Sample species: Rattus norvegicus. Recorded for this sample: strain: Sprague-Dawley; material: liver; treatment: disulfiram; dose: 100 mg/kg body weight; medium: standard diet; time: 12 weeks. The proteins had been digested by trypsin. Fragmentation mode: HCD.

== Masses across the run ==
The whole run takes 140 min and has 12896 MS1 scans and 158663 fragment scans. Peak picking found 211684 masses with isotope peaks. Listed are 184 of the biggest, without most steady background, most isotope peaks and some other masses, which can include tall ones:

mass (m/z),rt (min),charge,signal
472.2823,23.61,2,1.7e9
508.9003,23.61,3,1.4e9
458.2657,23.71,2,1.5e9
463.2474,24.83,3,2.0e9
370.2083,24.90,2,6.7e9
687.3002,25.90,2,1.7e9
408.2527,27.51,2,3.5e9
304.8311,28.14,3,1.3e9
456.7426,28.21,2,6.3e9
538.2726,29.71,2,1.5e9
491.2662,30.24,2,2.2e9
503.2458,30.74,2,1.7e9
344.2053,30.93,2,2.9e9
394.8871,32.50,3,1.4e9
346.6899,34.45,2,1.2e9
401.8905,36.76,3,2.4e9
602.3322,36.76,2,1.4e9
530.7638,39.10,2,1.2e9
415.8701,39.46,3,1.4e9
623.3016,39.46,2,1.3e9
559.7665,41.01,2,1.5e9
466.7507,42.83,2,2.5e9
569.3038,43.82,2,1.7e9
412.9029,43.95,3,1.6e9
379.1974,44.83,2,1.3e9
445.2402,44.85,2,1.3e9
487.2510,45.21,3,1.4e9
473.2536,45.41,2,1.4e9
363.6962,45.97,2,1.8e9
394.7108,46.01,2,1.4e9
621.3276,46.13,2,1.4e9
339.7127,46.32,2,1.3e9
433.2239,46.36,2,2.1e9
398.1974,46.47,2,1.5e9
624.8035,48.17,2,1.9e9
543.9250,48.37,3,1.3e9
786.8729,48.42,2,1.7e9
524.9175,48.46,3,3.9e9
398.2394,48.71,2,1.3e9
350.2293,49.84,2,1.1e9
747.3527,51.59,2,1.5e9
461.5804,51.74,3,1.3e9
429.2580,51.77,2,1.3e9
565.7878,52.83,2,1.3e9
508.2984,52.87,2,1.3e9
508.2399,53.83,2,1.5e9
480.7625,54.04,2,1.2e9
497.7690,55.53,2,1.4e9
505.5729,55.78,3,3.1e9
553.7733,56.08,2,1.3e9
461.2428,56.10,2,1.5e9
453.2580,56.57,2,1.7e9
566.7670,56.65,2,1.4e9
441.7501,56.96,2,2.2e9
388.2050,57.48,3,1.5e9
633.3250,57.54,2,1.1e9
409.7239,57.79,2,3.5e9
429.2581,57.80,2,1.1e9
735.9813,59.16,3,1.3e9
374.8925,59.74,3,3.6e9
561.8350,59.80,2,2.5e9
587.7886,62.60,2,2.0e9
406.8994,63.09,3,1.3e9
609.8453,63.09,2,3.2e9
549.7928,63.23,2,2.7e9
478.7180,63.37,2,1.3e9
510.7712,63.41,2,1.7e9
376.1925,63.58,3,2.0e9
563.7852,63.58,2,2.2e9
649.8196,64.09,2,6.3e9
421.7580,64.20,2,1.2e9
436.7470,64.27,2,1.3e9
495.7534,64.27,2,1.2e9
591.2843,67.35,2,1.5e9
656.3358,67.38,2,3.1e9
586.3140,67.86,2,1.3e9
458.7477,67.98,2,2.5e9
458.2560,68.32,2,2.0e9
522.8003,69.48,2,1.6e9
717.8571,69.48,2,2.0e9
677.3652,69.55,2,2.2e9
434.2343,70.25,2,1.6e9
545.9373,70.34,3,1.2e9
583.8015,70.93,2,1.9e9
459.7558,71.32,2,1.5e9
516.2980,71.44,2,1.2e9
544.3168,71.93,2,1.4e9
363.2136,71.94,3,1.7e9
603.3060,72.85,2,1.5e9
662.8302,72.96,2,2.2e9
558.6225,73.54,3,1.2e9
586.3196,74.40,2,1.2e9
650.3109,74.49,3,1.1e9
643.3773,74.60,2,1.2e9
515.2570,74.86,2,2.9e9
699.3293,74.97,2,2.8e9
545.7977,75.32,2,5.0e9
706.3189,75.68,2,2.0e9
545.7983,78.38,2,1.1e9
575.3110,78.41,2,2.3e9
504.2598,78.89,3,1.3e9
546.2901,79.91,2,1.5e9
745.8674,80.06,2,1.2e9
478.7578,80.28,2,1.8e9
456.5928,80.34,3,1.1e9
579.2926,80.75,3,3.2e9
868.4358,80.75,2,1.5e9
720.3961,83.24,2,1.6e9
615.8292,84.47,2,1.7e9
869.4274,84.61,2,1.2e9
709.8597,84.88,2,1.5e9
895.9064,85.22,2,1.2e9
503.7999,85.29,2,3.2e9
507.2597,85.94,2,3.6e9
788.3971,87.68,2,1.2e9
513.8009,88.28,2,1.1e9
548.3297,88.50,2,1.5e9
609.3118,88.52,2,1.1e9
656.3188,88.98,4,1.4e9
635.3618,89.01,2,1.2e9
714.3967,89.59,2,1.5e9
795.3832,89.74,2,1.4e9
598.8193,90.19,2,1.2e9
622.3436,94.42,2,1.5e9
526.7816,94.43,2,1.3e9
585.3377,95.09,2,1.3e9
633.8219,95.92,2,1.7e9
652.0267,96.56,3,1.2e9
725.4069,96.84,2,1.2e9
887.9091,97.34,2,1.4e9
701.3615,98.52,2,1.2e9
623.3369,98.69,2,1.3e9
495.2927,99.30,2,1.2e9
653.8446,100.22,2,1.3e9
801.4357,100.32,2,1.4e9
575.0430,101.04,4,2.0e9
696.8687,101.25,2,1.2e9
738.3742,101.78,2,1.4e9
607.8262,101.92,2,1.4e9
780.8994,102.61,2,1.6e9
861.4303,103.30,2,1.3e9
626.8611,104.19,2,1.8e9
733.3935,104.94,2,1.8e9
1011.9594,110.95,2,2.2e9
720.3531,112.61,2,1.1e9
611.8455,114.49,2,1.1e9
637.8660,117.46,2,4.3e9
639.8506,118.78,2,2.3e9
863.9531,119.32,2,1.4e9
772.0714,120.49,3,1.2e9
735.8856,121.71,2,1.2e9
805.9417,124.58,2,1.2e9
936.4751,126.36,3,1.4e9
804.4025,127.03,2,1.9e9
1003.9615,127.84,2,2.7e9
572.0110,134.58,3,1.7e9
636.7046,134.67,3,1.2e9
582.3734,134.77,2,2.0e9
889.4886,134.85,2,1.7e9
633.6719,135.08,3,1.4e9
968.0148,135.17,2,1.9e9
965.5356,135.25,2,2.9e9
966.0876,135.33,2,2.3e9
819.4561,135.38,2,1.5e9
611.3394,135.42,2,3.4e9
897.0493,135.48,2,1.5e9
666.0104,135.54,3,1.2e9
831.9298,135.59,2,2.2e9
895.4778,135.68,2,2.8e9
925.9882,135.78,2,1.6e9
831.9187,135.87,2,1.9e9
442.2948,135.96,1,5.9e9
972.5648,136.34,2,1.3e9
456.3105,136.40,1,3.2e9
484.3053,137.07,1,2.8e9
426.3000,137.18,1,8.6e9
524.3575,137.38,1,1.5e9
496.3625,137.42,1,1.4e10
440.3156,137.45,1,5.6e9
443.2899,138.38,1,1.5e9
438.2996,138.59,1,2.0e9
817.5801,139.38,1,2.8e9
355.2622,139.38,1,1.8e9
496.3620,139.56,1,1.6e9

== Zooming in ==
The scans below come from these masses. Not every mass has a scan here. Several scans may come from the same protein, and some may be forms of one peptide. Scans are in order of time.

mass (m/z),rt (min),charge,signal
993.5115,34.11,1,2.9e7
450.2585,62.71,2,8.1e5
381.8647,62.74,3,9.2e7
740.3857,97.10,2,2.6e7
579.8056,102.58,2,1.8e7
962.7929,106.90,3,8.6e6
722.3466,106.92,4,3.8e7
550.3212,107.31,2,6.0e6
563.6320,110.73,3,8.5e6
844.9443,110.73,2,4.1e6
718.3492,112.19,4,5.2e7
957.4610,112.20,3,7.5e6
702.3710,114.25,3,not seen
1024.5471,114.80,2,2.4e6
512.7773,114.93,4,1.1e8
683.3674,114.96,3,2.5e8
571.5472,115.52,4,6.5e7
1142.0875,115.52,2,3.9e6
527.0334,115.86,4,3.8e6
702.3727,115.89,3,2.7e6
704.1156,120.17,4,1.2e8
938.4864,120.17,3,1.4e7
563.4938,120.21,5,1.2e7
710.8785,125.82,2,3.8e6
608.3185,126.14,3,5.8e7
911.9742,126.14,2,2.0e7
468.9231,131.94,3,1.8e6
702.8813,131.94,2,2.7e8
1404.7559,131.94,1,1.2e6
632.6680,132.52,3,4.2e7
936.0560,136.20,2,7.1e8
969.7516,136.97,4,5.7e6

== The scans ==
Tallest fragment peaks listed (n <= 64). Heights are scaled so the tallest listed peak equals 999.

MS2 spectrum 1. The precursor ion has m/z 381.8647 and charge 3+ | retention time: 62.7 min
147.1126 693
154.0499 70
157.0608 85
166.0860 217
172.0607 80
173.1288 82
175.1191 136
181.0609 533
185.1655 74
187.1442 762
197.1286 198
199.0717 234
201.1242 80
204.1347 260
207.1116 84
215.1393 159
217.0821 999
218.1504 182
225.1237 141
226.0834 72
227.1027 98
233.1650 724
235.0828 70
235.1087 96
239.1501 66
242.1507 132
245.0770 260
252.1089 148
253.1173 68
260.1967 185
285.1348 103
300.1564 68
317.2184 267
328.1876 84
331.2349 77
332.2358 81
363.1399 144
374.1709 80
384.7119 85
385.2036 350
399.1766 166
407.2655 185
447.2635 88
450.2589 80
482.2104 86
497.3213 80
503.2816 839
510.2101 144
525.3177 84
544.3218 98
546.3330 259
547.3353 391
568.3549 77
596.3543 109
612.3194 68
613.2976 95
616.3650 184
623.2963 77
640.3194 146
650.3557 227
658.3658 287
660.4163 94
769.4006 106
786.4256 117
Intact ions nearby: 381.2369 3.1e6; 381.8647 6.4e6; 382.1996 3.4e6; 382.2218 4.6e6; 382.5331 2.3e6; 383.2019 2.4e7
First choice: DELQNHFIK (99%)
Source protein: UDP-glucuronosyltransferase 2B2 (Ugt2b, P08541)
Identified fragments:
- y1, 147.11
- y3^2+, 204.13
- a2, 217.08
- b2, 245.08
- y2, 260.20
- y6-17^2+, 385.20
- int(NHF), 399.18
- y3, 407.27
- y7^2+, 450.26
- y4, 544.32
- y5, 658.37
- y6-17, 769.40
- y6, 786.43

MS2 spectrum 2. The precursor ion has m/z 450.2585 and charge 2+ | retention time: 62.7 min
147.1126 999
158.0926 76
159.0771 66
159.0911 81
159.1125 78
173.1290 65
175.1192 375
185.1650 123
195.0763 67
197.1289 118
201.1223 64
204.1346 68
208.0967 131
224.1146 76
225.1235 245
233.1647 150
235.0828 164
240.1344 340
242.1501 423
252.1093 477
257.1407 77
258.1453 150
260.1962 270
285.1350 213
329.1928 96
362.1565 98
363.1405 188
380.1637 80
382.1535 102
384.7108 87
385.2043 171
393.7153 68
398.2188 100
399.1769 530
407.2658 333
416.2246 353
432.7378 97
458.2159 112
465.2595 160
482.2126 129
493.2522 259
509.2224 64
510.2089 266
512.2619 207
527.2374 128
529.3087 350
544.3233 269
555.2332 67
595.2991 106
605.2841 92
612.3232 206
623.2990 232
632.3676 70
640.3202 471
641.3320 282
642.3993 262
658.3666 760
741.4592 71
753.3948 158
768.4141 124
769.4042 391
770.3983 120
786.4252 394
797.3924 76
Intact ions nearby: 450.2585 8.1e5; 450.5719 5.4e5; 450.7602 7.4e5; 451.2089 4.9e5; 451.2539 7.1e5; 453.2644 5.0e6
Compared with scan 1, this peptide measures about 244.07 Da lighter. Recurring here: that scan's y1, y2, y3, y4, y5 and y6.
First choice: LQNHFIK (99%)
Source protein: UDP-glucuronosyltransferase 2B2 (Ugt2b, P08541)
Identified fragments:
- y1, 147.11
- int(NH-28), 224.11
- b2-17, 225.12
- b2, 242.15
- int(NH), 252.11
- int(HF-28), 257.14
- y2, 260.20
- int(HF), 285.14
- y6-17^2+, 385.20
- y6^2+, 393.72
- int(HFI), 398.22
- int(NHF), 399.18
- y3, 407.27
- a4, 465.26
- b4, 493.25
- int(NHFI), 512.26
- int(QNHF), 527.24
- y4, 544.32
- a5, 612.32
- b5-17, 623.30
- b5, 640.32
- y5, 658.37
- y6-17, 769.40
- y6, 786.43

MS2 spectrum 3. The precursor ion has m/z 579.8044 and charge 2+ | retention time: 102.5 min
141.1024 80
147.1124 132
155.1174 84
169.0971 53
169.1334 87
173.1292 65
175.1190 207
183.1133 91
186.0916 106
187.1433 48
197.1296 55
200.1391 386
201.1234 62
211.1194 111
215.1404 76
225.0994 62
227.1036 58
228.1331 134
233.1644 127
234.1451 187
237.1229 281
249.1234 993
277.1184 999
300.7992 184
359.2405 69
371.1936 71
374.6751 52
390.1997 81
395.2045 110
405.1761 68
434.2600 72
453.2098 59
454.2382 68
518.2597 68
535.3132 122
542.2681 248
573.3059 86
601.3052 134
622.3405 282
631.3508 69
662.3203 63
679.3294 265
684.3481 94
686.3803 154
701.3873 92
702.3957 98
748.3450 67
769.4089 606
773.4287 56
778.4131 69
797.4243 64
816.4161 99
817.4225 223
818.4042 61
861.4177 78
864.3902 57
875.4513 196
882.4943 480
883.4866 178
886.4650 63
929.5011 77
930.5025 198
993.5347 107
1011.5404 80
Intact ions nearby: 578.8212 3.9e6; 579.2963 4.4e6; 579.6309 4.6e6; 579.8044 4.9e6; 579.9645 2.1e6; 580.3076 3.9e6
First choice: FEIFSTSISK (99%)
Source protein: UDP-glucuronosyltransferase 2B2 (Ugt2b, P08541)
Identified fragments:
- y1, 147.11
- int(SI-28), 173.13
- int(SI-18), 183.11
- int(SI), 201.12
- y2, 234.15
- a2, 249.12
- b2, 277.12
- b3, 390.20
- y4, 434.26
- y5, 535.31
- y6, 622.34
- y7, 769.41
- y8, 882.49
- y9-18, 993.53
- y9, 1011.54

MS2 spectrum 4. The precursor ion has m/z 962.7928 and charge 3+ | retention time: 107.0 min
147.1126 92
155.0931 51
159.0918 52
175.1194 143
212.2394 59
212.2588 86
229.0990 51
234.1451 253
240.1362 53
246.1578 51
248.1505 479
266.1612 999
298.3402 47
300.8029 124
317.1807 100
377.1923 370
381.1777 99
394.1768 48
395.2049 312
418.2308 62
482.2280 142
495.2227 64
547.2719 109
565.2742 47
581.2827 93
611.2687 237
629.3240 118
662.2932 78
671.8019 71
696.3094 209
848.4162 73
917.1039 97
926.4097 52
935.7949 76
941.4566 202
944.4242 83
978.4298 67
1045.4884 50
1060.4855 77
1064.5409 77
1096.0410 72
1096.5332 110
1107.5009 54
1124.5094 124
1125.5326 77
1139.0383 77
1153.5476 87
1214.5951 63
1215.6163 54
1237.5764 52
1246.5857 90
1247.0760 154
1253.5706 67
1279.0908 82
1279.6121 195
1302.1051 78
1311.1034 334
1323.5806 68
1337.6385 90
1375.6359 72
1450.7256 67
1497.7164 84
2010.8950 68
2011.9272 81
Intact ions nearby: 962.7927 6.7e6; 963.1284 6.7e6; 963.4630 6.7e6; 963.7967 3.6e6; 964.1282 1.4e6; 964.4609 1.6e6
First choice: HKEWDTFYSEILGRPTTVDETM(ox)SK (99%)
Source protein: UDP-glucuronosyltransferase 2B2 (Ugt2b, P08541)
Identified fragments:
- y1, 147.11
- imm(W), 159.09
- y2, 234.15
- b2-18, 248.15
- b2, 266.16
- y3-64, 317.18
- b3-18, 377.19
- y3, 381.18
- b3, 395.20
- y4-64, 418.23
- y4, 482.23
- y5-64, 547.27
- b4, 581.28
- y5, 611.27
- b10^2+, 662.29
- b5, 696.31
- y23^3+, 917.10
- y8, 926.41
- p-64^3+, 941.46
- b7, 944.42
- y19^2+, 1096.04
- y19^2+ iso1, 1096.53
- b8, 1107.50
- y10, 1124.51
- y20^2+, 1153.55
- y21-18^2+, 1237.58
- y21^2+, 1246.59
- y22-18^2+, 1302.11
- y22^2+, 1311.10
- b10, 1323.58
- y12, 1337.64
- y13, 1450.73

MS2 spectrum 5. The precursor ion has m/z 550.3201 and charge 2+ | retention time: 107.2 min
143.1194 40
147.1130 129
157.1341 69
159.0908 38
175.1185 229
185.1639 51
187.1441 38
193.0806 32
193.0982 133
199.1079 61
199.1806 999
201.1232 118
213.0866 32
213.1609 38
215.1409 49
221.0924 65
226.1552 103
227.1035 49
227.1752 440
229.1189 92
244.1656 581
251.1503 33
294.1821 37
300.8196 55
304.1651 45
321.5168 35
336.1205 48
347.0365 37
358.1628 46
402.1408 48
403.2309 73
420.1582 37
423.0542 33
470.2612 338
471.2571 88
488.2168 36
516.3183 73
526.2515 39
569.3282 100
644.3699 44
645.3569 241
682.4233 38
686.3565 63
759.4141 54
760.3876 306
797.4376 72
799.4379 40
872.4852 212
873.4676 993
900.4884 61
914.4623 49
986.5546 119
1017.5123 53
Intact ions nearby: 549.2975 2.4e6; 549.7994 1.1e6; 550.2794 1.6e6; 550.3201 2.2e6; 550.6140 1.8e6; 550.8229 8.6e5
First choice: IILDELVQ(deam)R (99%)
Source protein: UDP-glucuronosyltransferase 2B2 (Ugt2b, P08541) (or a close relative)
Identified fragments:
- y1, 175.12
- int(LV-28), 185.16
- a2, 199.18
- int(LD-28), 201.12
- int(LV), 213.16
- b2, 227.18
- int(LD), 229.12
- y2, 304.17
- int(LDE), 358.16
- y3, 403.23
- y4, 516.32
- y5, 645.36
- y6, 760.39
- y7, 873.47
- y8, 986.55

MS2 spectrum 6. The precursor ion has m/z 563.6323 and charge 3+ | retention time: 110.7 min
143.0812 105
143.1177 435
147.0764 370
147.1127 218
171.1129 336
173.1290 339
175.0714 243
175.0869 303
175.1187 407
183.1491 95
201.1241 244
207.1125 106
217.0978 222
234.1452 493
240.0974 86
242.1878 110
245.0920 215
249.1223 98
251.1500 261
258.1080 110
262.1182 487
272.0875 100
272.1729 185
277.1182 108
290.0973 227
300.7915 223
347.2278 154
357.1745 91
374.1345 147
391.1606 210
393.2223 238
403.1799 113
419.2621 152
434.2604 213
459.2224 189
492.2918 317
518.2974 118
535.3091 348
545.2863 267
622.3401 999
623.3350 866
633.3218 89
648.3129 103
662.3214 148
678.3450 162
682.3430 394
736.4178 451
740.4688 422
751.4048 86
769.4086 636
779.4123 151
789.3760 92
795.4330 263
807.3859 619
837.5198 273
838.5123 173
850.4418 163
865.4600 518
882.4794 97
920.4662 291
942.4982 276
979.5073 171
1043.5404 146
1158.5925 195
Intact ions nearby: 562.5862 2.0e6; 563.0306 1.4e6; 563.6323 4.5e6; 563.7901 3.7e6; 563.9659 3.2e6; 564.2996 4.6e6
Against scan 3, this peptide measures about 530.28 Da heavier. Shared peaks include that scan's y1, y2, y4, y5, y6 and y7. Moved by the same mass: that scan's b2 to 807.39 (b7 here), b3 to 920.47 (b8 here).
First choice: SSDLKFEIFSTSISK (99%)
Source protein: UDP-glucuronosyltransferase 2B2 (Ugt2b, P08541)
Identified fragments:
- a2, 147.08
- y1, 147.11
- b2, 175.07
- y2, 234.15
- b3-18, 272.09
- b3, 290.10
- y3, 347.23
- b4, 403.18
- y4, 434.26
- int(LKFE), 518.30
- y5, 535.31
- y6, 622.34
- b6, 678.35
- y7-18, 751.40
- y7, 769.41
- b7-18, 789.38
- b7, 807.39
- y8-17, 865.46
- b8, 920.47
- y10, 1158.59

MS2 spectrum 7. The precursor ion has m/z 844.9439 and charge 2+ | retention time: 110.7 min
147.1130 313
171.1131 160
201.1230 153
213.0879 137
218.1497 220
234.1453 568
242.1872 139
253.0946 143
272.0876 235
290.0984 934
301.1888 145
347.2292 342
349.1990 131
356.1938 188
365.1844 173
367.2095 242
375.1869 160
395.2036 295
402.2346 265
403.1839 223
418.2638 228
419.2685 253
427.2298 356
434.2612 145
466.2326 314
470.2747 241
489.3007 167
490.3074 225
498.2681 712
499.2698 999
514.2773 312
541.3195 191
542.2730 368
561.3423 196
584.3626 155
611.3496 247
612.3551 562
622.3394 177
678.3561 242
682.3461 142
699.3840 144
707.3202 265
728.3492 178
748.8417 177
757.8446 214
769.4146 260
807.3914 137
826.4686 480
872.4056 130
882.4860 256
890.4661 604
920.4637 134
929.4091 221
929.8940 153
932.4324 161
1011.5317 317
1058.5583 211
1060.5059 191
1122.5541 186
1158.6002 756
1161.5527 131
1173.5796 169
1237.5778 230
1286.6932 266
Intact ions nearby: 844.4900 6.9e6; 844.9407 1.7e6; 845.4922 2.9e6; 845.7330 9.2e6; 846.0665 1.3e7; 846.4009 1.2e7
Same neutral mass as scan 6, at another charge and at about the same time. The peaks in common include that scan's b8, y1, y2, y3, y4, y6, y7 and y10.
First choice: SSDLKFEIFSTSISK (99%)
Source protein: UDP-glucuronosyltransferase 2B2 (Ugt2b, P08541)
Identified fragments:
- y1, 147.11
- y2, 234.15
- b3-18, 272.09
- b3, 290.10
- y3, 347.23
- a4, 375.19
- b4, 403.18
- y4, 434.26
- y6, 622.34
- b6, 678.36
- y7, 769.41
- b7, 807.39
- y8, 882.49
- b8, 920.46
- y9, 1011.53
- y10, 1158.60
- y11, 1286.69

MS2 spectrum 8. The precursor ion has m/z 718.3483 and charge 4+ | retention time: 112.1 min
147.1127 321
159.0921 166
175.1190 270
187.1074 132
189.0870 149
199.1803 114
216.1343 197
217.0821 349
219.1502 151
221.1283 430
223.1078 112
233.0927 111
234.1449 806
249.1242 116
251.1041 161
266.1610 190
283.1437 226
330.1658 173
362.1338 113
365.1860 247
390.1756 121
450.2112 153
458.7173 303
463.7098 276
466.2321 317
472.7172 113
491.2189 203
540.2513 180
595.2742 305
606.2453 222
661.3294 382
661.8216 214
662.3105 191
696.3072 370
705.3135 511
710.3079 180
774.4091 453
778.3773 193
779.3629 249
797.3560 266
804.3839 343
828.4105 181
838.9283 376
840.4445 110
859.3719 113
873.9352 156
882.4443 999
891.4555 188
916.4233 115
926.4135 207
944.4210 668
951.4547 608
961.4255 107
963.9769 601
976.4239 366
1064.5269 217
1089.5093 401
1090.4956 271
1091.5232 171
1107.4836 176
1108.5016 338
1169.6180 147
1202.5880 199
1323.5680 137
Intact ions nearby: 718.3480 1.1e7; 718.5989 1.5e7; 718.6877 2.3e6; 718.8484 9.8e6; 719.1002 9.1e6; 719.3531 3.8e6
Compared with scan 4, this peptide measures about 15.99 Da lighter. Shared peaks include scan 4's b2, b5, b7, b8, b10, y1 and y2. Shifted by that mass: scan 4's y3 to 365.19, y4 to 466.23, y5 to 595.27.
First choice: HKEWDTFYSEILGRPTTVDETMSK (99%)
Source protein: UDP-glucuronosyltransferase 2B2 (Ugt2b, P08541)
Identified fragments:
- y1, 147.11
- imm(W), 159.09
- int(DT-28), 189.09
- y2-18, 216.13
- int(DT), 217.08
- int(TF-28), 221.13
- int(YS-28), 223.11
- int(YS-18), 233.09
- y2, 234.14
- int(TF), 249.12
- int(YS), 251.10
- b2, 266.16
- int(SEI), 330.17
- y3, 365.19
- b6-18^2+, 390.18
- b7-18^2+, 463.71
- y4, 466.23
- b7^2+, 472.72
- y5, 595.27
- y12^2+, 661.33
- b5, 696.31
- y6, 710.31
- y14^2+, 774.41
- b6, 797.36
- y15^2+, 838.93
- y16-17^2+, 873.94
- y16^2+, 882.44
- b7-18, 926.41
- b7, 944.42
- y17^2+, 963.98
- y10-18, 1090.50
- b8, 1107.48
- b10, 1323.57

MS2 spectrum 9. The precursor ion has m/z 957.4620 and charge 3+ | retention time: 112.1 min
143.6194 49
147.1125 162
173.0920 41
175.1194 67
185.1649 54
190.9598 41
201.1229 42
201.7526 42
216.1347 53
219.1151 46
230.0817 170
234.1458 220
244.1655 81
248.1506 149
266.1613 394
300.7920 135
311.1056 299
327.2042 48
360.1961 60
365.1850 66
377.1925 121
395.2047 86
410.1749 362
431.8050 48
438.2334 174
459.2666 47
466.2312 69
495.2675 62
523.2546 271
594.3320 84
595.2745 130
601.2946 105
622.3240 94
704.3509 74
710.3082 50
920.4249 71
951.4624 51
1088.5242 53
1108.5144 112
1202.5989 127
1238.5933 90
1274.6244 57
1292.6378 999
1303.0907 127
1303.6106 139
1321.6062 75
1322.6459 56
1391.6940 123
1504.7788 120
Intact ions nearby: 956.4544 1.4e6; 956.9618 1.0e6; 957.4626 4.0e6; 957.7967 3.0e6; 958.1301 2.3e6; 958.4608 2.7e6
The same neutral mass as scan 8, at another charge and at about the same time. The peaks in common include scan 8's b2, y1, y2, y3, y4, y5 and y6.
First choice: HKEWDTFYSEILGRPTTVDETMSK (90%)
Source protein: UDP-glucuronosyltransferase 2B2 (Ugt2b, P08541)
Identified fragments:
- y1, 147.11
- y2-18, 216.13
- y2, 234.15
- b2-18, 248.15
- b2, 266.16
- y3, 365.19
- b3-18, 377.19
- b3, 395.20
- y4, 466.23
- y5, 595.27
- y6, 710.31
- p-18^3+, 951.46
- y10, 1108.51
- y21^2+, 1238.59
- y22^2+, 1303.09
- y12-18, 1303.61

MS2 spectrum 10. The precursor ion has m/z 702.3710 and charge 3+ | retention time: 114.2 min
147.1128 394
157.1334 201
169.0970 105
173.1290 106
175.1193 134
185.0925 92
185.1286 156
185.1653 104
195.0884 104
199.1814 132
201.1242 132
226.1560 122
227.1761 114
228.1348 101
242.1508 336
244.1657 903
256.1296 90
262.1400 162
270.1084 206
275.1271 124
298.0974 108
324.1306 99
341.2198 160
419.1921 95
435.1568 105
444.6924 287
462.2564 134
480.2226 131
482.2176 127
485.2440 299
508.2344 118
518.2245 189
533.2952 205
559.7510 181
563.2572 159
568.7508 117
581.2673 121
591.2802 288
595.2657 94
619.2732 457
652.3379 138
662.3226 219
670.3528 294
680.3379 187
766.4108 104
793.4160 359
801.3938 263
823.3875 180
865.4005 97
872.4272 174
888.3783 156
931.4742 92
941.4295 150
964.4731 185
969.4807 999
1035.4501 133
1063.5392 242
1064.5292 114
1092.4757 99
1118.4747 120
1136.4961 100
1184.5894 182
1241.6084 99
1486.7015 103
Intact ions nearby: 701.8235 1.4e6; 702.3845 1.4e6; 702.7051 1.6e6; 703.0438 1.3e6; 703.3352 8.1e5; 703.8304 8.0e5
First choice: (cam)-GHEVTVLKPSAYFFLDPK (25%) / GHE(cam)VTVLKPSAYFFLDPK (20%) / GH(cam)EVTVLKPSAYFFLDPK (10%)
These differ only in where the modification sits.
Source protein: UDP-glucuronosyltransferase 2B2 (Ugt2b, P08541), if the peptide is right
Identified fragments for the leading candidate:
- y1, 147.11
- y2-18, 226.16
- y2, 244.17
- int(PSA), 256.13
- int(PSAY), 419.19
- b4, 480.22
- b5-18, 563.26
- b5, 581.27
- a6, 652.34
- b6-18, 662.32
- b12^2+, 670.35
- b6, 680.34
- y6, 766.41
- b7, 793.42
- b16^2+, 931.47
- y10, 1184.59

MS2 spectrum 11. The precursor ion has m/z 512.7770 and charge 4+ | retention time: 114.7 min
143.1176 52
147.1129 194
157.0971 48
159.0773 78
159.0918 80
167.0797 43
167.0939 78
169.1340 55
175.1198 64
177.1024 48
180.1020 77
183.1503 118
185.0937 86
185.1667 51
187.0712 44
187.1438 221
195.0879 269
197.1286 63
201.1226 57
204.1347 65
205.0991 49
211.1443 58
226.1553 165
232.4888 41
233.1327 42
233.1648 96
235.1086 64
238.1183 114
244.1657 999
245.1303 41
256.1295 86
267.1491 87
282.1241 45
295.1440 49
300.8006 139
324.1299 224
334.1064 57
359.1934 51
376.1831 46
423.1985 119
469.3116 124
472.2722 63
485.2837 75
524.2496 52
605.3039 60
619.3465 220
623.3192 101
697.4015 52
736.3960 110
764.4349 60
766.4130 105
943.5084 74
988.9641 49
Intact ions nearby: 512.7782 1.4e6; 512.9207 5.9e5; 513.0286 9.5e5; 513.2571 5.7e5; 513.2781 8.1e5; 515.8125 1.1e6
First choice: GHEVTVLKPSAYFFLDPK (99%)
Source protein: UDP-glucuronosyltransferase 2B2 (Ugt2b, P08541)
Identified fragments:
- y1, 147.11
- int(PS-28), 157.10
- int(SA), 159.08
- int(PS-18), 167.08
- a2, 167.09
- y3^2+, 180.10
- int(PS), 185.09
- b2, 195.09
- int(VT), 201.12
- y2-18, 226.16
- int(AY), 235.11
- int(PSA-18), 238.12
- y2, 244.17
- int(PSA), 256.13
- int(FF-28), 267.15
- int(FF), 295.14
- b3, 324.13
- y3, 359.19
- b4, 423.20
- y4, 472.27
- b5, 524.25
- b6-18, 605.30
- y5, 619.35
- b6, 623.32
- b7, 736.40
- y6, 766.41

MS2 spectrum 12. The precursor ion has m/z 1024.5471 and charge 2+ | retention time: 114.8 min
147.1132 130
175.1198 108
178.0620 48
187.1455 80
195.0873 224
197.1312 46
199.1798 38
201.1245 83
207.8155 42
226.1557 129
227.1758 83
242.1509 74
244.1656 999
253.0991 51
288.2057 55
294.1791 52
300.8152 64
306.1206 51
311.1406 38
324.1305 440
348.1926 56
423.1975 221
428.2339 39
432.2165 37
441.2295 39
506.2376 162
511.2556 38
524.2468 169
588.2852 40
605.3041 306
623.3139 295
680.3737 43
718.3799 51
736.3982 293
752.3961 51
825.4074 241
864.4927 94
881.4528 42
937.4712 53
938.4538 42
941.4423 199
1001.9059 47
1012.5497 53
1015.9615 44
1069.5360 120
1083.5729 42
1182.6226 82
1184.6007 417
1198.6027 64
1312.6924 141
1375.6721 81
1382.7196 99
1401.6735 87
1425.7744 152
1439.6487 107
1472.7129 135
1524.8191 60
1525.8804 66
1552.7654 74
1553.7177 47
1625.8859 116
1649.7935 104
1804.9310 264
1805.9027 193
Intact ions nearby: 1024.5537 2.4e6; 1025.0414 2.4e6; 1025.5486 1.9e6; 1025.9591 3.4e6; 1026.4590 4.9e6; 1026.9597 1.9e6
The same neutral mass as scan 11, in a different charge state and at about the same time. Recurring here: that scan's b2, b3, b4, b5, b6, b7, y1 and y2.
First choice: GHEVTVLKPSAYFFLDPK (99%)
Source protein: UDP-glucuronosyltransferase 2B2 (Ugt2b, P08541)
Identified fragments:
- y1, 147.11
- b2, 195.09
- int(VT), 201.12
- y2-18, 226.16
- y2, 244.17
- b3-18, 306.12
- int(YF), 311.14
- b3, 324.13
- b4, 423.20
- b5-18, 506.24
- b5, 524.25
- b6-18, 605.30
- b6, 623.31
- b7-18, 718.38
- b7, 736.40
- b8, 864.49
- y9-18, 1069.54
- y10, 1184.60
- y11, 1312.69
- y12, 1425.77
- y14, 1625.89
- b16, 1804.93

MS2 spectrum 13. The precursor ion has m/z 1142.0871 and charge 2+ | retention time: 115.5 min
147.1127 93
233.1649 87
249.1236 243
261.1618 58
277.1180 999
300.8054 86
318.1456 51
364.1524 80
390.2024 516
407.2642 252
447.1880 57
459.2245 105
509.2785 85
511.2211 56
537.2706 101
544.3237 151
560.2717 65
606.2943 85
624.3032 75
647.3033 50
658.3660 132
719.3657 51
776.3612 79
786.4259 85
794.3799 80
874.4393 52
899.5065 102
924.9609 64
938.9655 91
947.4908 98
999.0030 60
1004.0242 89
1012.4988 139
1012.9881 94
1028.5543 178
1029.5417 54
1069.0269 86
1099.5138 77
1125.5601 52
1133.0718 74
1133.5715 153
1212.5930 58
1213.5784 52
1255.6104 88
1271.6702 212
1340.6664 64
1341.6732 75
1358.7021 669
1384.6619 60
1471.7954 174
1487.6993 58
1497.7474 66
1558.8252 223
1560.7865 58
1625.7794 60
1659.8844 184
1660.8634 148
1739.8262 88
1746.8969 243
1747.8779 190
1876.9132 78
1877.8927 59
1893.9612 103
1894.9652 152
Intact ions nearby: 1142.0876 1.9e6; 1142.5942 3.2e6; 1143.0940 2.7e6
Relative to scan 3, the neutral mass is about 1124.57 Da heavier. Recurring here: scan 3's b2, b3 and y1. Shifted by that mass: that scan's y2 to 1358.70 (y11 here), y4 to 1558.83 (y13 here), y5 to 1659.88 (y14 here), y6 to 1746.90 (y15 here), y7 to 1893.96 (y16 here).
First choice: FEIFSTSISKDELQNHFIK (99%)
Source protein: UDP-glucuronosyltransferase 2B2 (Ugt2b, P08541)
Identified fragments:
- y1, 147.11
- int(IF-28), 233.16
- a2, 249.12
- int(IF), 261.16
- b2, 277.12
- b3, 390.20
- y3, 407.26
- a4, 509.28
- b4, 537.27
- y4, 544.32
- b5-18, 606.29
- b5, 624.30
- y5, 658.37
- y6, 786.43
- b7-18, 794.38
- y7, 899.51
- b16^2+, 938.97
- y16^2+, 947.49
- y17^2+, 1004.02
- b9, 1012.50
- y8, 1028.55
- b18^2+, 1069.03
- y9-18, 1125.56
- p-18^2+, 1133.07
- p-17^2+, 1133.57
- b11, 1255.61
- y10, 1271.67
- y11-17, 1341.67
- y11, 1358.70
- b12, 1384.66
- y12, 1471.80
- b13, 1497.75
- y13, 1558.83
- y14, 1659.88
- b15, 1739.83
- y15, 1746.90
- b16, 1876.91
- y16, 1893.96
- y16 iso1, 1894.97

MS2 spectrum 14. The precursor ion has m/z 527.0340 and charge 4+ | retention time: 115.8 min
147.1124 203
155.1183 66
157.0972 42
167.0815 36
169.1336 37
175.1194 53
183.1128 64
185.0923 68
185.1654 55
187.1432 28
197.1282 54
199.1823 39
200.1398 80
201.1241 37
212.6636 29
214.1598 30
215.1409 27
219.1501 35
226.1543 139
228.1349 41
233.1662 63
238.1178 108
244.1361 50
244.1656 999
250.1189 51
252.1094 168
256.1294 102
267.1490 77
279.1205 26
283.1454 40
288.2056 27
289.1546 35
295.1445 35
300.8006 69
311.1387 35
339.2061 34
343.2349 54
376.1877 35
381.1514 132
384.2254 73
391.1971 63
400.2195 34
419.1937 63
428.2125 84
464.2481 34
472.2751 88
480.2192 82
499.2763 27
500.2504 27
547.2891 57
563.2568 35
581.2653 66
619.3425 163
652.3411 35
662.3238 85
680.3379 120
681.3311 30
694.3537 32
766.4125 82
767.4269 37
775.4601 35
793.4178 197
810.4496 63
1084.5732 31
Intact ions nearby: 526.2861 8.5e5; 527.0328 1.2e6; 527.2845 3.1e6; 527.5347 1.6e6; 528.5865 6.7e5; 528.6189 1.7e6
Relative to scan 12, this peptide measures about 57.03 Da heavier. Shared peaks include scan 12's y1 and y2. Shifted by that mass: that scan's b2 to 252.11, b3 to 381.15, b4 to 480.22, b5 to 581.27, b6 to 680.34.
First choice: (cam)-GHEVTVLKPSAYFFLDPK (50%) / GH(cam)EVTVLKPSAYFFLDPK (25%)
These differ only in where the modification sits.
Source protein: UDP-glucuronosyltransferase 2B2 (Ugt2b, P08541), if the peptide is right
Identified fragments for the leading candidate:
- y1, 147.11
- int(PS-28), 157.10
- int(PS-18), 167.08
- int(VT-18), 183.11
- int(PS), 185.09
- int(VT), 201.12
- y2-18, 226.15
- int(PSA-18), 238.12
- y2, 244.17
- b2, 252.11
- int(PSA), 256.13
- int(FF-28), 267.15
- int(YF-28), 283.15
- int(FF), 295.14
- int(YF), 311.14
- int(FLD), 376.19
- b3, 381.15
- int(KPSA), 384.23
- int(PSAY), 419.19
- y4, 472.28
- b4, 480.22
- b5-18, 563.26
- b5, 581.27
- y5, 619.34
- a6, 652.34
- b6-18, 662.32
- b6, 680.34
- y6, 766.41
- b7, 793.42

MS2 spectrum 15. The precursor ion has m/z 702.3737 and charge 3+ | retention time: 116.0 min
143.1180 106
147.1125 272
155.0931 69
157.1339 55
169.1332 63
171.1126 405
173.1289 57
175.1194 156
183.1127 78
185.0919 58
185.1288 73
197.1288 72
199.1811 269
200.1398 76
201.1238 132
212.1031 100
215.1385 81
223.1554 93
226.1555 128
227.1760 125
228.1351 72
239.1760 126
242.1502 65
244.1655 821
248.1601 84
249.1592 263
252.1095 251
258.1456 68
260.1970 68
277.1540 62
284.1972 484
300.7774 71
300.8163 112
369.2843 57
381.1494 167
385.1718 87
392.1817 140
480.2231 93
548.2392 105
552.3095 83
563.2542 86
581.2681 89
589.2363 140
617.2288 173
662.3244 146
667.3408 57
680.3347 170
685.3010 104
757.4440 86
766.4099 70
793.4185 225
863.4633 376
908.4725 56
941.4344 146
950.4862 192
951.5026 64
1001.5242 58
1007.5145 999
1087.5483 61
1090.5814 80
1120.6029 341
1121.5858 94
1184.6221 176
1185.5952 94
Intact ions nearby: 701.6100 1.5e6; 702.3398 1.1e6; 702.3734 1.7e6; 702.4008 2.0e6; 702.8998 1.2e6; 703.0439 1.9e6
First choice: (cam)-GHEVTVLKPSAYFFLDPK (40%) / GH(cam)EVTVLKPSAYFFLDPK (30%)
These differ only in where the modification sits.
Source protein: UDP-glucuronosyltransferase 2B2 (Ugt2b, P08541), if the peptide is right
Identified fragments for the leading candidate:
- y1, 147.11
- y2-18, 226.16
- y2, 244.17
- b2, 252.11
- b3, 381.15
- b4, 480.22
- b5-18, 563.25
- b5, 581.27
- b6-18, 662.32
- b6, 680.33
- y6, 766.41
- b7, 793.42
- y9, 1087.55

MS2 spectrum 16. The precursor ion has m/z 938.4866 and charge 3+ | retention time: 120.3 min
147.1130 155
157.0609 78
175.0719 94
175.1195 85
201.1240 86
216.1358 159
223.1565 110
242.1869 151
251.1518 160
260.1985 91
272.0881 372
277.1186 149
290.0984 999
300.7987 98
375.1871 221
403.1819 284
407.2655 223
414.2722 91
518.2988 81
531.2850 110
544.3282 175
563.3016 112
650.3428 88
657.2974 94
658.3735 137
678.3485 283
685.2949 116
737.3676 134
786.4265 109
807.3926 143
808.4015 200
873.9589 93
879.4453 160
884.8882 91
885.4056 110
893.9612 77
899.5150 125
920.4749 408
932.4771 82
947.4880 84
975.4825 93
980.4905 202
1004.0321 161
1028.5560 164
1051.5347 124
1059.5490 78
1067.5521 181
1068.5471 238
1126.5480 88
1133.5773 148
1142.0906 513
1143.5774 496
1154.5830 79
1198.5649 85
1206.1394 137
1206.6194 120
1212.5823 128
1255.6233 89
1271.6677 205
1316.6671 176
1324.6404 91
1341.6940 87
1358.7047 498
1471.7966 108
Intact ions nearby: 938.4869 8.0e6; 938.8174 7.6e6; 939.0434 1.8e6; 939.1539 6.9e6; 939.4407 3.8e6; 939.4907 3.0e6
Compared with scan 13, the neutral mass is about 530.28 Da heavier. The peaks in common include scan 13's y6, y7, y8, y10, y11, y12, y16^2+ and y17^2+. Shifted by that mass: that scan's b2 to 807.39 (b7 here), b3 to 920.47 (b8 here), b4 to 1067.55 (b9 here), b5 to 1154.58 (b10 here).
First choice: SSDLKFEIFSTSISKDELQNHFIK (99%)
Source protein: UDP-glucuronosyltransferase 2B2 (Ugt2b, P08541)
Identified fragments:
- y1, 147.11
- b2-18, 157.06
- b2, 175.07
- int(SI), 201.12
- int(SK), 216.14
- y2-18, 242.19
- y2, 260.20
- b3-18, 272.09
- int(FE), 277.12
- b3, 290.10
- a4, 375.19
- b4, 403.18
- y3, 407.27
- int(LKFE), 518.30
- b5, 531.29
- y4, 544.33
- y5, 658.37
- b6, 678.35
- y6, 786.43
- b7, 807.39
- y15^2+, 873.96
- y7, 899.52
- b8, 920.47
- p-18^3+, 932.48
- y16^2+, 947.49
- y17^2+, 1004.03
- y8, 1028.56
- y18-18^2+, 1059.55
- b9, 1067.55
- y18^2+, 1068.55
- y9-17, 1126.55
- y19-17^2+, 1133.58
- y19^2+, 1142.09
- y9, 1143.58
- b10, 1154.58
- y20^2+, 1206.14
- b11, 1255.62
- y10, 1271.67
- b12-18, 1324.64
- y11-17, 1341.69
- y11, 1358.70
- y12, 1471.80

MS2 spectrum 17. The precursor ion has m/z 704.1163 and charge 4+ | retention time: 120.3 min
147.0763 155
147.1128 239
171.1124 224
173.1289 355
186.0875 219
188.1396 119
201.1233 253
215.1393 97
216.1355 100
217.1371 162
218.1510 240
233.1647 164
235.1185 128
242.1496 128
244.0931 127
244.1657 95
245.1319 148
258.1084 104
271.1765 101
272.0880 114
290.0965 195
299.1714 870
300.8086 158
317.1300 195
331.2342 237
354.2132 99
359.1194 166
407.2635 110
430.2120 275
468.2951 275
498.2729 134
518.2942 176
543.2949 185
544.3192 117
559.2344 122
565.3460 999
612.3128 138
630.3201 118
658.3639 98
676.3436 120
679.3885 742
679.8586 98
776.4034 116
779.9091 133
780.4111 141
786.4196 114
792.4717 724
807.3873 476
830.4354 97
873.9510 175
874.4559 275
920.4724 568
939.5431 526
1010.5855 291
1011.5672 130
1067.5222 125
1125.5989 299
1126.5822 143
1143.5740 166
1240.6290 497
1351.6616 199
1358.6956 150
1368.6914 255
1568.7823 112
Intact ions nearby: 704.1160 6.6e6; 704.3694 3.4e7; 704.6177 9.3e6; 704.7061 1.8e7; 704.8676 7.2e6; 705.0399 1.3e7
The same neutral mass as scan 16, in a different charge state and at about the same time. The peaks in common include that scan's y1, y3, y4, y5, y6, y9, y11 and y15^2+.
First choice: SSDLKFEIFSTSISKDELQNHFIK (99%)
Source protein: UDP-glucuronosyltransferase 2B2 (Ugt2b, P08541)
Identified fragments:
- a2, 147.08
- y1, 147.11
- b3-18, 272.09
- b3, 290.10
- y3, 407.26
- int(LKFE), 518.29
- y4, 544.32
- y5, 658.36
- y11^2+, 679.86
- y13^2+, 779.91
- y13^2+ iso1, 780.41
- y6, 786.42
- b7, 807.39
- y14^2+, 830.44
- y15^2+, 873.95
- y15^2+ iso1, 874.46
- b8, 920.47
- b9, 1067.52
- y9, 1143.57
- y11, 1358.70

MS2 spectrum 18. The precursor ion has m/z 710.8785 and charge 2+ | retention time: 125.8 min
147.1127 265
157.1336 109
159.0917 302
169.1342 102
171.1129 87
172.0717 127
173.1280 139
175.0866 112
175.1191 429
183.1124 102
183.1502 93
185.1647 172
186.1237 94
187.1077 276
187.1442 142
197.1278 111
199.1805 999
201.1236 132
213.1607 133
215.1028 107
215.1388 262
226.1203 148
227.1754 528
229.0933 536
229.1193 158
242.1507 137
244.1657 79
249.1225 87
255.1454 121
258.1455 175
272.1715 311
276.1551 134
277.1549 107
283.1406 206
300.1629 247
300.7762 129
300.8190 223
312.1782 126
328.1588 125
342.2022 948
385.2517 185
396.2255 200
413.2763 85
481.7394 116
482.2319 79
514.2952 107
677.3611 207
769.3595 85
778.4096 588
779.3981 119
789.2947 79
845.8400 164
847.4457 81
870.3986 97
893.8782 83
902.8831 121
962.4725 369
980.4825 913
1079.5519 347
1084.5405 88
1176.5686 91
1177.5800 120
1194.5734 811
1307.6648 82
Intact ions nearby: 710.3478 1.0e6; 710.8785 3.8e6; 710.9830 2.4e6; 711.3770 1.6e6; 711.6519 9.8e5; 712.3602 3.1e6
First choice: LLDVW(ox)TYELPR (90%)
Source protein: UDP-glucuronosyltransferase 2B2 (Ugt2b, P08541)
Identified fragments:
- imm(W), 159.09
- y1, 175.12
- int(DV-28), 187.11
- a2, 199.18
- int(LD-28), 201.12
- int(DV), 215.10
- b2, 227.18
- int(LD), 229.12
- y2-17, 255.15
- y2, 272.17
- b3, 342.20
- y3, 385.25
- y7-18^2+, 481.74
- y7-17^2+, 482.23
- y4, 514.30
- y5, 677.36
- y6, 778.41
- y7-18, 962.47
- y7, 980.48
- y8, 1079.55
- y9-18, 1176.57
- y9-18 iso1, 1177.58
- y9, 1194.57
- y10, 1307.66

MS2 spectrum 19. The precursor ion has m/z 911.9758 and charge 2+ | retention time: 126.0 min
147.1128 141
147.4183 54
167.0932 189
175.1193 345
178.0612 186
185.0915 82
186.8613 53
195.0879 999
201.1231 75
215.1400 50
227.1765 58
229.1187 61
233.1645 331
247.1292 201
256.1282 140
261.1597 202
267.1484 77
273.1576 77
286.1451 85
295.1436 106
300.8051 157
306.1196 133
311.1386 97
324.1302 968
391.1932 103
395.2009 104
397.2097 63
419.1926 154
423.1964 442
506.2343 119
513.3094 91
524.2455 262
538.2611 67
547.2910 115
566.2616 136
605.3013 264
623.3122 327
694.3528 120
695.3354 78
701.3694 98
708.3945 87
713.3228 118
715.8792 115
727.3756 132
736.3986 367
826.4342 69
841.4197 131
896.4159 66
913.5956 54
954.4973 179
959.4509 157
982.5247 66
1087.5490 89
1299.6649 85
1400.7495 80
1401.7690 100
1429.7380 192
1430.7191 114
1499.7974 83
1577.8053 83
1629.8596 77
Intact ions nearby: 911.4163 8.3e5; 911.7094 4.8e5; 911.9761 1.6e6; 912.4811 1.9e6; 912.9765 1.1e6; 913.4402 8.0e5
Relative to scan 11, this peptide measures about 225.14 Da lighter. Recurring here: scan 11's b2, b3, b4, b5, b6 and b7. Shifted by that mass: that scan's y4 to 247.13 (y2 here).
First choice: GHEVTVLKPSAYFFLD (99%)
Source protein: UDP-glucuronosyltransferase 2B2 (Ugt2b, P08541)
Identified fragments:
- a2, 167.09
- int(PS), 185.09
- b2, 195.09
- int(VT), 201.12
- y2-18, 229.12
- int(FL-28), 233.16
- y2, 247.13
- int(PSA), 256.13
- int(FL), 261.16
- int(FF-28), 267.15
- int(FF), 295.14
- b3-18, 306.12
- int(YF), 311.14
- b3, 324.13
- a4, 395.20
- int(PSAY), 419.19
- b4, 423.20
- b5-18, 506.23
- b5, 524.25
- int(PSAYF), 566.26
- b6-18, 605.30
- b6, 623.31
- b7, 736.40
- y8, 959.45
- y9, 1087.55
- y12, 1400.75
- b13, 1429.74
- y13, 1499.80

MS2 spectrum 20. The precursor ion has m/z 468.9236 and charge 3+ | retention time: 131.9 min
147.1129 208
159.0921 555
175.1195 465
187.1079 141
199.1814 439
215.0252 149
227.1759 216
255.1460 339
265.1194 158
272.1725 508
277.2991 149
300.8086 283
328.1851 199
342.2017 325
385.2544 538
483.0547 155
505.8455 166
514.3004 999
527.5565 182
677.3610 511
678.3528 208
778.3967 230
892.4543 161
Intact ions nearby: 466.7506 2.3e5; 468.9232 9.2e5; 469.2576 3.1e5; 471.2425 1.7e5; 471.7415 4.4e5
Relative to scan 18, the neutral mass is about 15.99 Da lighter. Recurring here: scan 18's b2, b3, y1, y2, y3, y4, y5 and y6.
First choice: LLDVWTYELPR (99%)
Source protein: UDP-glucuronosyltransferase 2B2 (Ugt2b, P08541)
Identified fragments:
- imm(W), 159.09
- y1, 175.12
- a2, 199.18
- b2, 227.18
- y2-17, 255.15
- int(TY), 265.12
- y2, 272.17
- int(LDV), 328.19
- b3, 342.20
- y3, 385.25
- y4, 514.30
- y5, 677.36
- y6, 778.40

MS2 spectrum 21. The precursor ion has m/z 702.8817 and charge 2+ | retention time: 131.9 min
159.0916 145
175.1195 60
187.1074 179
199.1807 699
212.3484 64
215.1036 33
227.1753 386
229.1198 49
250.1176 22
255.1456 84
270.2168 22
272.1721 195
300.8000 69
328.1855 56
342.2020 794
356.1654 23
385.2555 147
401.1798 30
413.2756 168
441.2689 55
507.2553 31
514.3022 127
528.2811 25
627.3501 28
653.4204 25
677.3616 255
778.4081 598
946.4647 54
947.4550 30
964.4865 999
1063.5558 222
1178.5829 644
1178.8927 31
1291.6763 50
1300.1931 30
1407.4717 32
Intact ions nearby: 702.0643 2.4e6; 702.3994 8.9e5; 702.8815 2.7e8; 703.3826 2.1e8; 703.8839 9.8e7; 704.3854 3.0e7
The same neutral mass as scan 20, at another charge and at about the same time. Recurring here: that scan's b2, b3, y1, y2, y3, y4, y5 and y6.
First choice: LLDVWTYELPR (99%)
Source protein: UDP-glucuronosyltransferase 2B2 (Ugt2b, P08541)
Identified fragments:
- imm(W), 159.09
- y1, 175.12
- int(DV-28), 187.11
- a2, 199.18
- int(DV), 215.10
- b2, 227.18
- int(LD), 229.12
- y2-17, 255.15
- y2, 272.17
- int(LDV), 328.19
- b3, 342.20
- y3, 385.26
- int(DVW), 401.18
- a4, 413.28
- b4, 441.27
- y4, 514.30
- b5, 627.35
- y5, 677.36
- y6, 778.41
- y7-17, 947.46
- y7, 964.49
- y8, 1063.56
- y9, 1178.58
- y10, 1291.68

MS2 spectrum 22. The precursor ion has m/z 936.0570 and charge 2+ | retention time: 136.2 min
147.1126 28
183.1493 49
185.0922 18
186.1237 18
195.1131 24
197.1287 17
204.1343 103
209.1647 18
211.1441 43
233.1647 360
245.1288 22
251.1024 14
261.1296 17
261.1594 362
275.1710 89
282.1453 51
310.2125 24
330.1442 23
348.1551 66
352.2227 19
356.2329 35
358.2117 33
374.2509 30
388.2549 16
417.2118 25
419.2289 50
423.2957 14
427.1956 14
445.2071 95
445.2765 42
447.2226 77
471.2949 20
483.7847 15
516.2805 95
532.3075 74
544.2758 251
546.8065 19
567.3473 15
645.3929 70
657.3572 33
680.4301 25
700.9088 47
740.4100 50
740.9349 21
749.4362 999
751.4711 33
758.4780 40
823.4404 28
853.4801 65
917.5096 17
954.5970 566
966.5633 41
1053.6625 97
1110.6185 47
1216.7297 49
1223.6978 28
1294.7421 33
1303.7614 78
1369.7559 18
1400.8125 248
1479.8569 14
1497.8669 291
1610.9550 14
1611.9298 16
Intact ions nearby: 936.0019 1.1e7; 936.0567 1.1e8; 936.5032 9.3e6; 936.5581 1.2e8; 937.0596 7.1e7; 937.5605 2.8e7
First choice: FILPPSYVPVILSGLAGK (99%)
Source protein: UDP-glucuronosyltransferase 2B2 (Ugt2b, P08541)
Identified fragments:
- y1, 147.11
- int(LP-28), 183.15
- int(PS), 185.09
- y2-18, 186.12
- int(PP), 195.11
- int(VP), 197.13
- y2, 204.13
- int(LP), 211.14
- a2, 233.16
- int(SY), 251.10
- b2, 261.16
- y3, 275.17
- int(PPS), 282.15
- int(PVI), 310.21
- int(PSY-18), 330.14
- int(PSY), 348.16
- b3-18, 356.23
- y4, 388.25
- int(PVIL), 423.30
- int(PPSY), 445.21
- y5, 445.28
- int(PSYV), 447.22
- b4, 471.29
- y6, 532.31
- int(PPSYV), 544.28
- int(PVILSG), 567.35
- y7, 645.39
- y14^2+, 700.91
- y15^2+, 749.44
- y8, 758.48
- b8, 917.51
- y10, 954.60
- y11, 1053.66
- y12, 1216.73
- y13, 1303.76
- y14, 1400.81
- y15-18, 1479.86
- y15, 1497.87
- y16, 1610.96

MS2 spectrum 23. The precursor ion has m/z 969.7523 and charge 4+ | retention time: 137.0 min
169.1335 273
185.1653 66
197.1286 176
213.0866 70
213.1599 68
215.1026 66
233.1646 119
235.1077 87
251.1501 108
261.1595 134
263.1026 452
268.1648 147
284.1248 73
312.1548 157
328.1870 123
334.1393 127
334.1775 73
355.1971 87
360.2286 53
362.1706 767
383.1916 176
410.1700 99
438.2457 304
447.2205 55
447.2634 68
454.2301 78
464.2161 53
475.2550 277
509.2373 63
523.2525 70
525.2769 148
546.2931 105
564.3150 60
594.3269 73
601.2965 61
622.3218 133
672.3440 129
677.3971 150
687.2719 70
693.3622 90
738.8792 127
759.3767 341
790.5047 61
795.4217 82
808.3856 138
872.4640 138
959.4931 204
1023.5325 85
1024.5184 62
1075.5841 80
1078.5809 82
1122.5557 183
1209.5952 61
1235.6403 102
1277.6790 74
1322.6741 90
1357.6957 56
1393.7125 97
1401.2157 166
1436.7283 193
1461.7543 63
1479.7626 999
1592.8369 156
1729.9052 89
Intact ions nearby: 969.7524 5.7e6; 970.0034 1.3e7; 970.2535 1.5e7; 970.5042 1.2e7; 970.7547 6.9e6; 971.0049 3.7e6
First choice: FDVLFADPVASC(cam)GDLIAELLHIPFLYSLSFSPGHK (99%)
Source protein: UDP-glucuronosyltransferase 2B2 (Ugt2b, P08541)
Identified fragments:
- int(PV-28), 169.13
- int(VL-28), 185.17
- int(PV), 197.13
- int(DP), 213.09
- int(VL), 213.16
- int(DV), 215.10
- int(LF-28), 233.16
- a2, 235.11
- int(LH), 251.15
- int(LF), 261.16
- b2, 263.10
- int(PVA), 268.16
- int(ADP), 284.12
- int(DPV), 312.15
- int(DVL), 328.19
- int(FAD), 334.14
- a3, 334.18
- int(PVAS), 355.20
- int(VLF), 360.23
- b3, 362.17
- int(ADPV), 383.19
- y4, 438.25
- int(LFAD), 447.22
- b4, 475.26
- y5, 525.28
- a5, 594.33
- b5, 622.32
- y6, 672.34
- b6, 693.36
- y7, 759.38
- b7, 808.39
- y8, 872.46
- y9, 959.49
- y28^3+, 1023.53
- y19^2+, 1078.58
- y10, 1122.56
- y11, 1235.64
- y23^2+, 1277.68
- y24^2+, 1357.70
- y25^2+, 1401.22
- y26^2+, 1436.73
- y13-18, 1461.75
- y13, 1479.76
- y14, 1592.84
- y15, 1729.91

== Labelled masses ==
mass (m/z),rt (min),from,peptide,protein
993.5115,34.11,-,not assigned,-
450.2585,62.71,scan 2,LQNHFIK,Ugt2b
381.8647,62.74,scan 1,DELQNHFIK,Ugt2b
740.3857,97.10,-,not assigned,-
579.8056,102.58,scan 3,FEIFSTSISK,Ugt2b
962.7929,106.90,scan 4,HKEWDTFYSEILGRPTTVDETM(ox)SK,Ugt2b
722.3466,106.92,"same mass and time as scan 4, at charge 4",HKEWDTFYSEILGRPTTVDETM(ox)SK,Ugt2b
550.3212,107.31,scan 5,IILDELVQ(deam)R,Ugt2b (or a close relative)
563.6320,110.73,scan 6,SSDLKFEIFSTSISK,Ugt2b
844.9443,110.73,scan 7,SSDLKFEIFSTSISK,Ugt2b
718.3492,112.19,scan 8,HKEWDTFYSEILGRPTTVDETMSK,Ugt2b
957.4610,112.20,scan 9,HKEWDTFYSEILGRPTTVDETMSK,Ugt2b
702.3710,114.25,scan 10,(cam)-GHEVTVLKPSAYFFLDPK (only a guess),"Ugt2b, if the peptide is right"
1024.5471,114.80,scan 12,GHEVTVLKPSAYFFLDPK,Ugt2b
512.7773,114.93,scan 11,GHEVTVLKPSAYFFLDPK,Ugt2b
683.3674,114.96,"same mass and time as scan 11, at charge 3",GHEVTVLKPSAYFFLDPK,Ugt2b
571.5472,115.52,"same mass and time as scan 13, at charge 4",FEIFSTSISKDELQNHFIK,Ugt2b
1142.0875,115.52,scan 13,FEIFSTSISKDELQNHFIK,Ugt2b
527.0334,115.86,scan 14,(cam)-GHEVTVLKPSAYFFLDPK (uncertain),"Ugt2b, if the peptide is right"
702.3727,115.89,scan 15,(cam)-GHEVTVLKPSAYFFLDPK (only a guess),"Ugt2b, if the peptide is right"
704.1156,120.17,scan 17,SSDLKFEIFSTSISKDELQNHFIK,Ugt2b
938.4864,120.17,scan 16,SSDLKFEIFSTSISKDELQNHFIK,Ugt2b
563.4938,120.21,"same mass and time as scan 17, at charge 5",SSDLKFEIFSTSISKDELQNHFIK,Ugt2b
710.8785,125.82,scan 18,LLDVW(ox)TYELPR,Ugt2b
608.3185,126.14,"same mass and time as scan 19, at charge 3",GHEVTVLKPSAYFFLD,Ugt2b
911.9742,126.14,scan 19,GHEVTVLKPSAYFFLD,Ugt2b
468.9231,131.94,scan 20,LLDVWTYELPR,Ugt2b
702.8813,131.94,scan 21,LLDVWTYELPR,Ugt2b
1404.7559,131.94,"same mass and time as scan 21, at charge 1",LLDVWTYELPR,Ugt2b
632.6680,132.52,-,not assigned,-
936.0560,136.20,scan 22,FILPPSYVPVILSGLAGK,Ugt2b
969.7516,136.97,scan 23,FDVLFADPVASC(cam)GDLIAELLHIPFLYSLSFSPGHK,Ugt2b

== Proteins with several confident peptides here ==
- Scans 1, 2, 3, 4, 5, 6, 7, 8, 9, 11, 12, 13, 16, 17, 18, 19, 20, 21, 22 and 23: 13 peptides of UDP-glucuronosyltransferase 2B2 (Ugt2b, P08541). These scans cover residues 41-67, 69-103, 146-180, 188-205 and 230-253 of its 530 residues. 1 of the peptides could also come from a close relative. Scans 10, 14 and 15 may belong here too.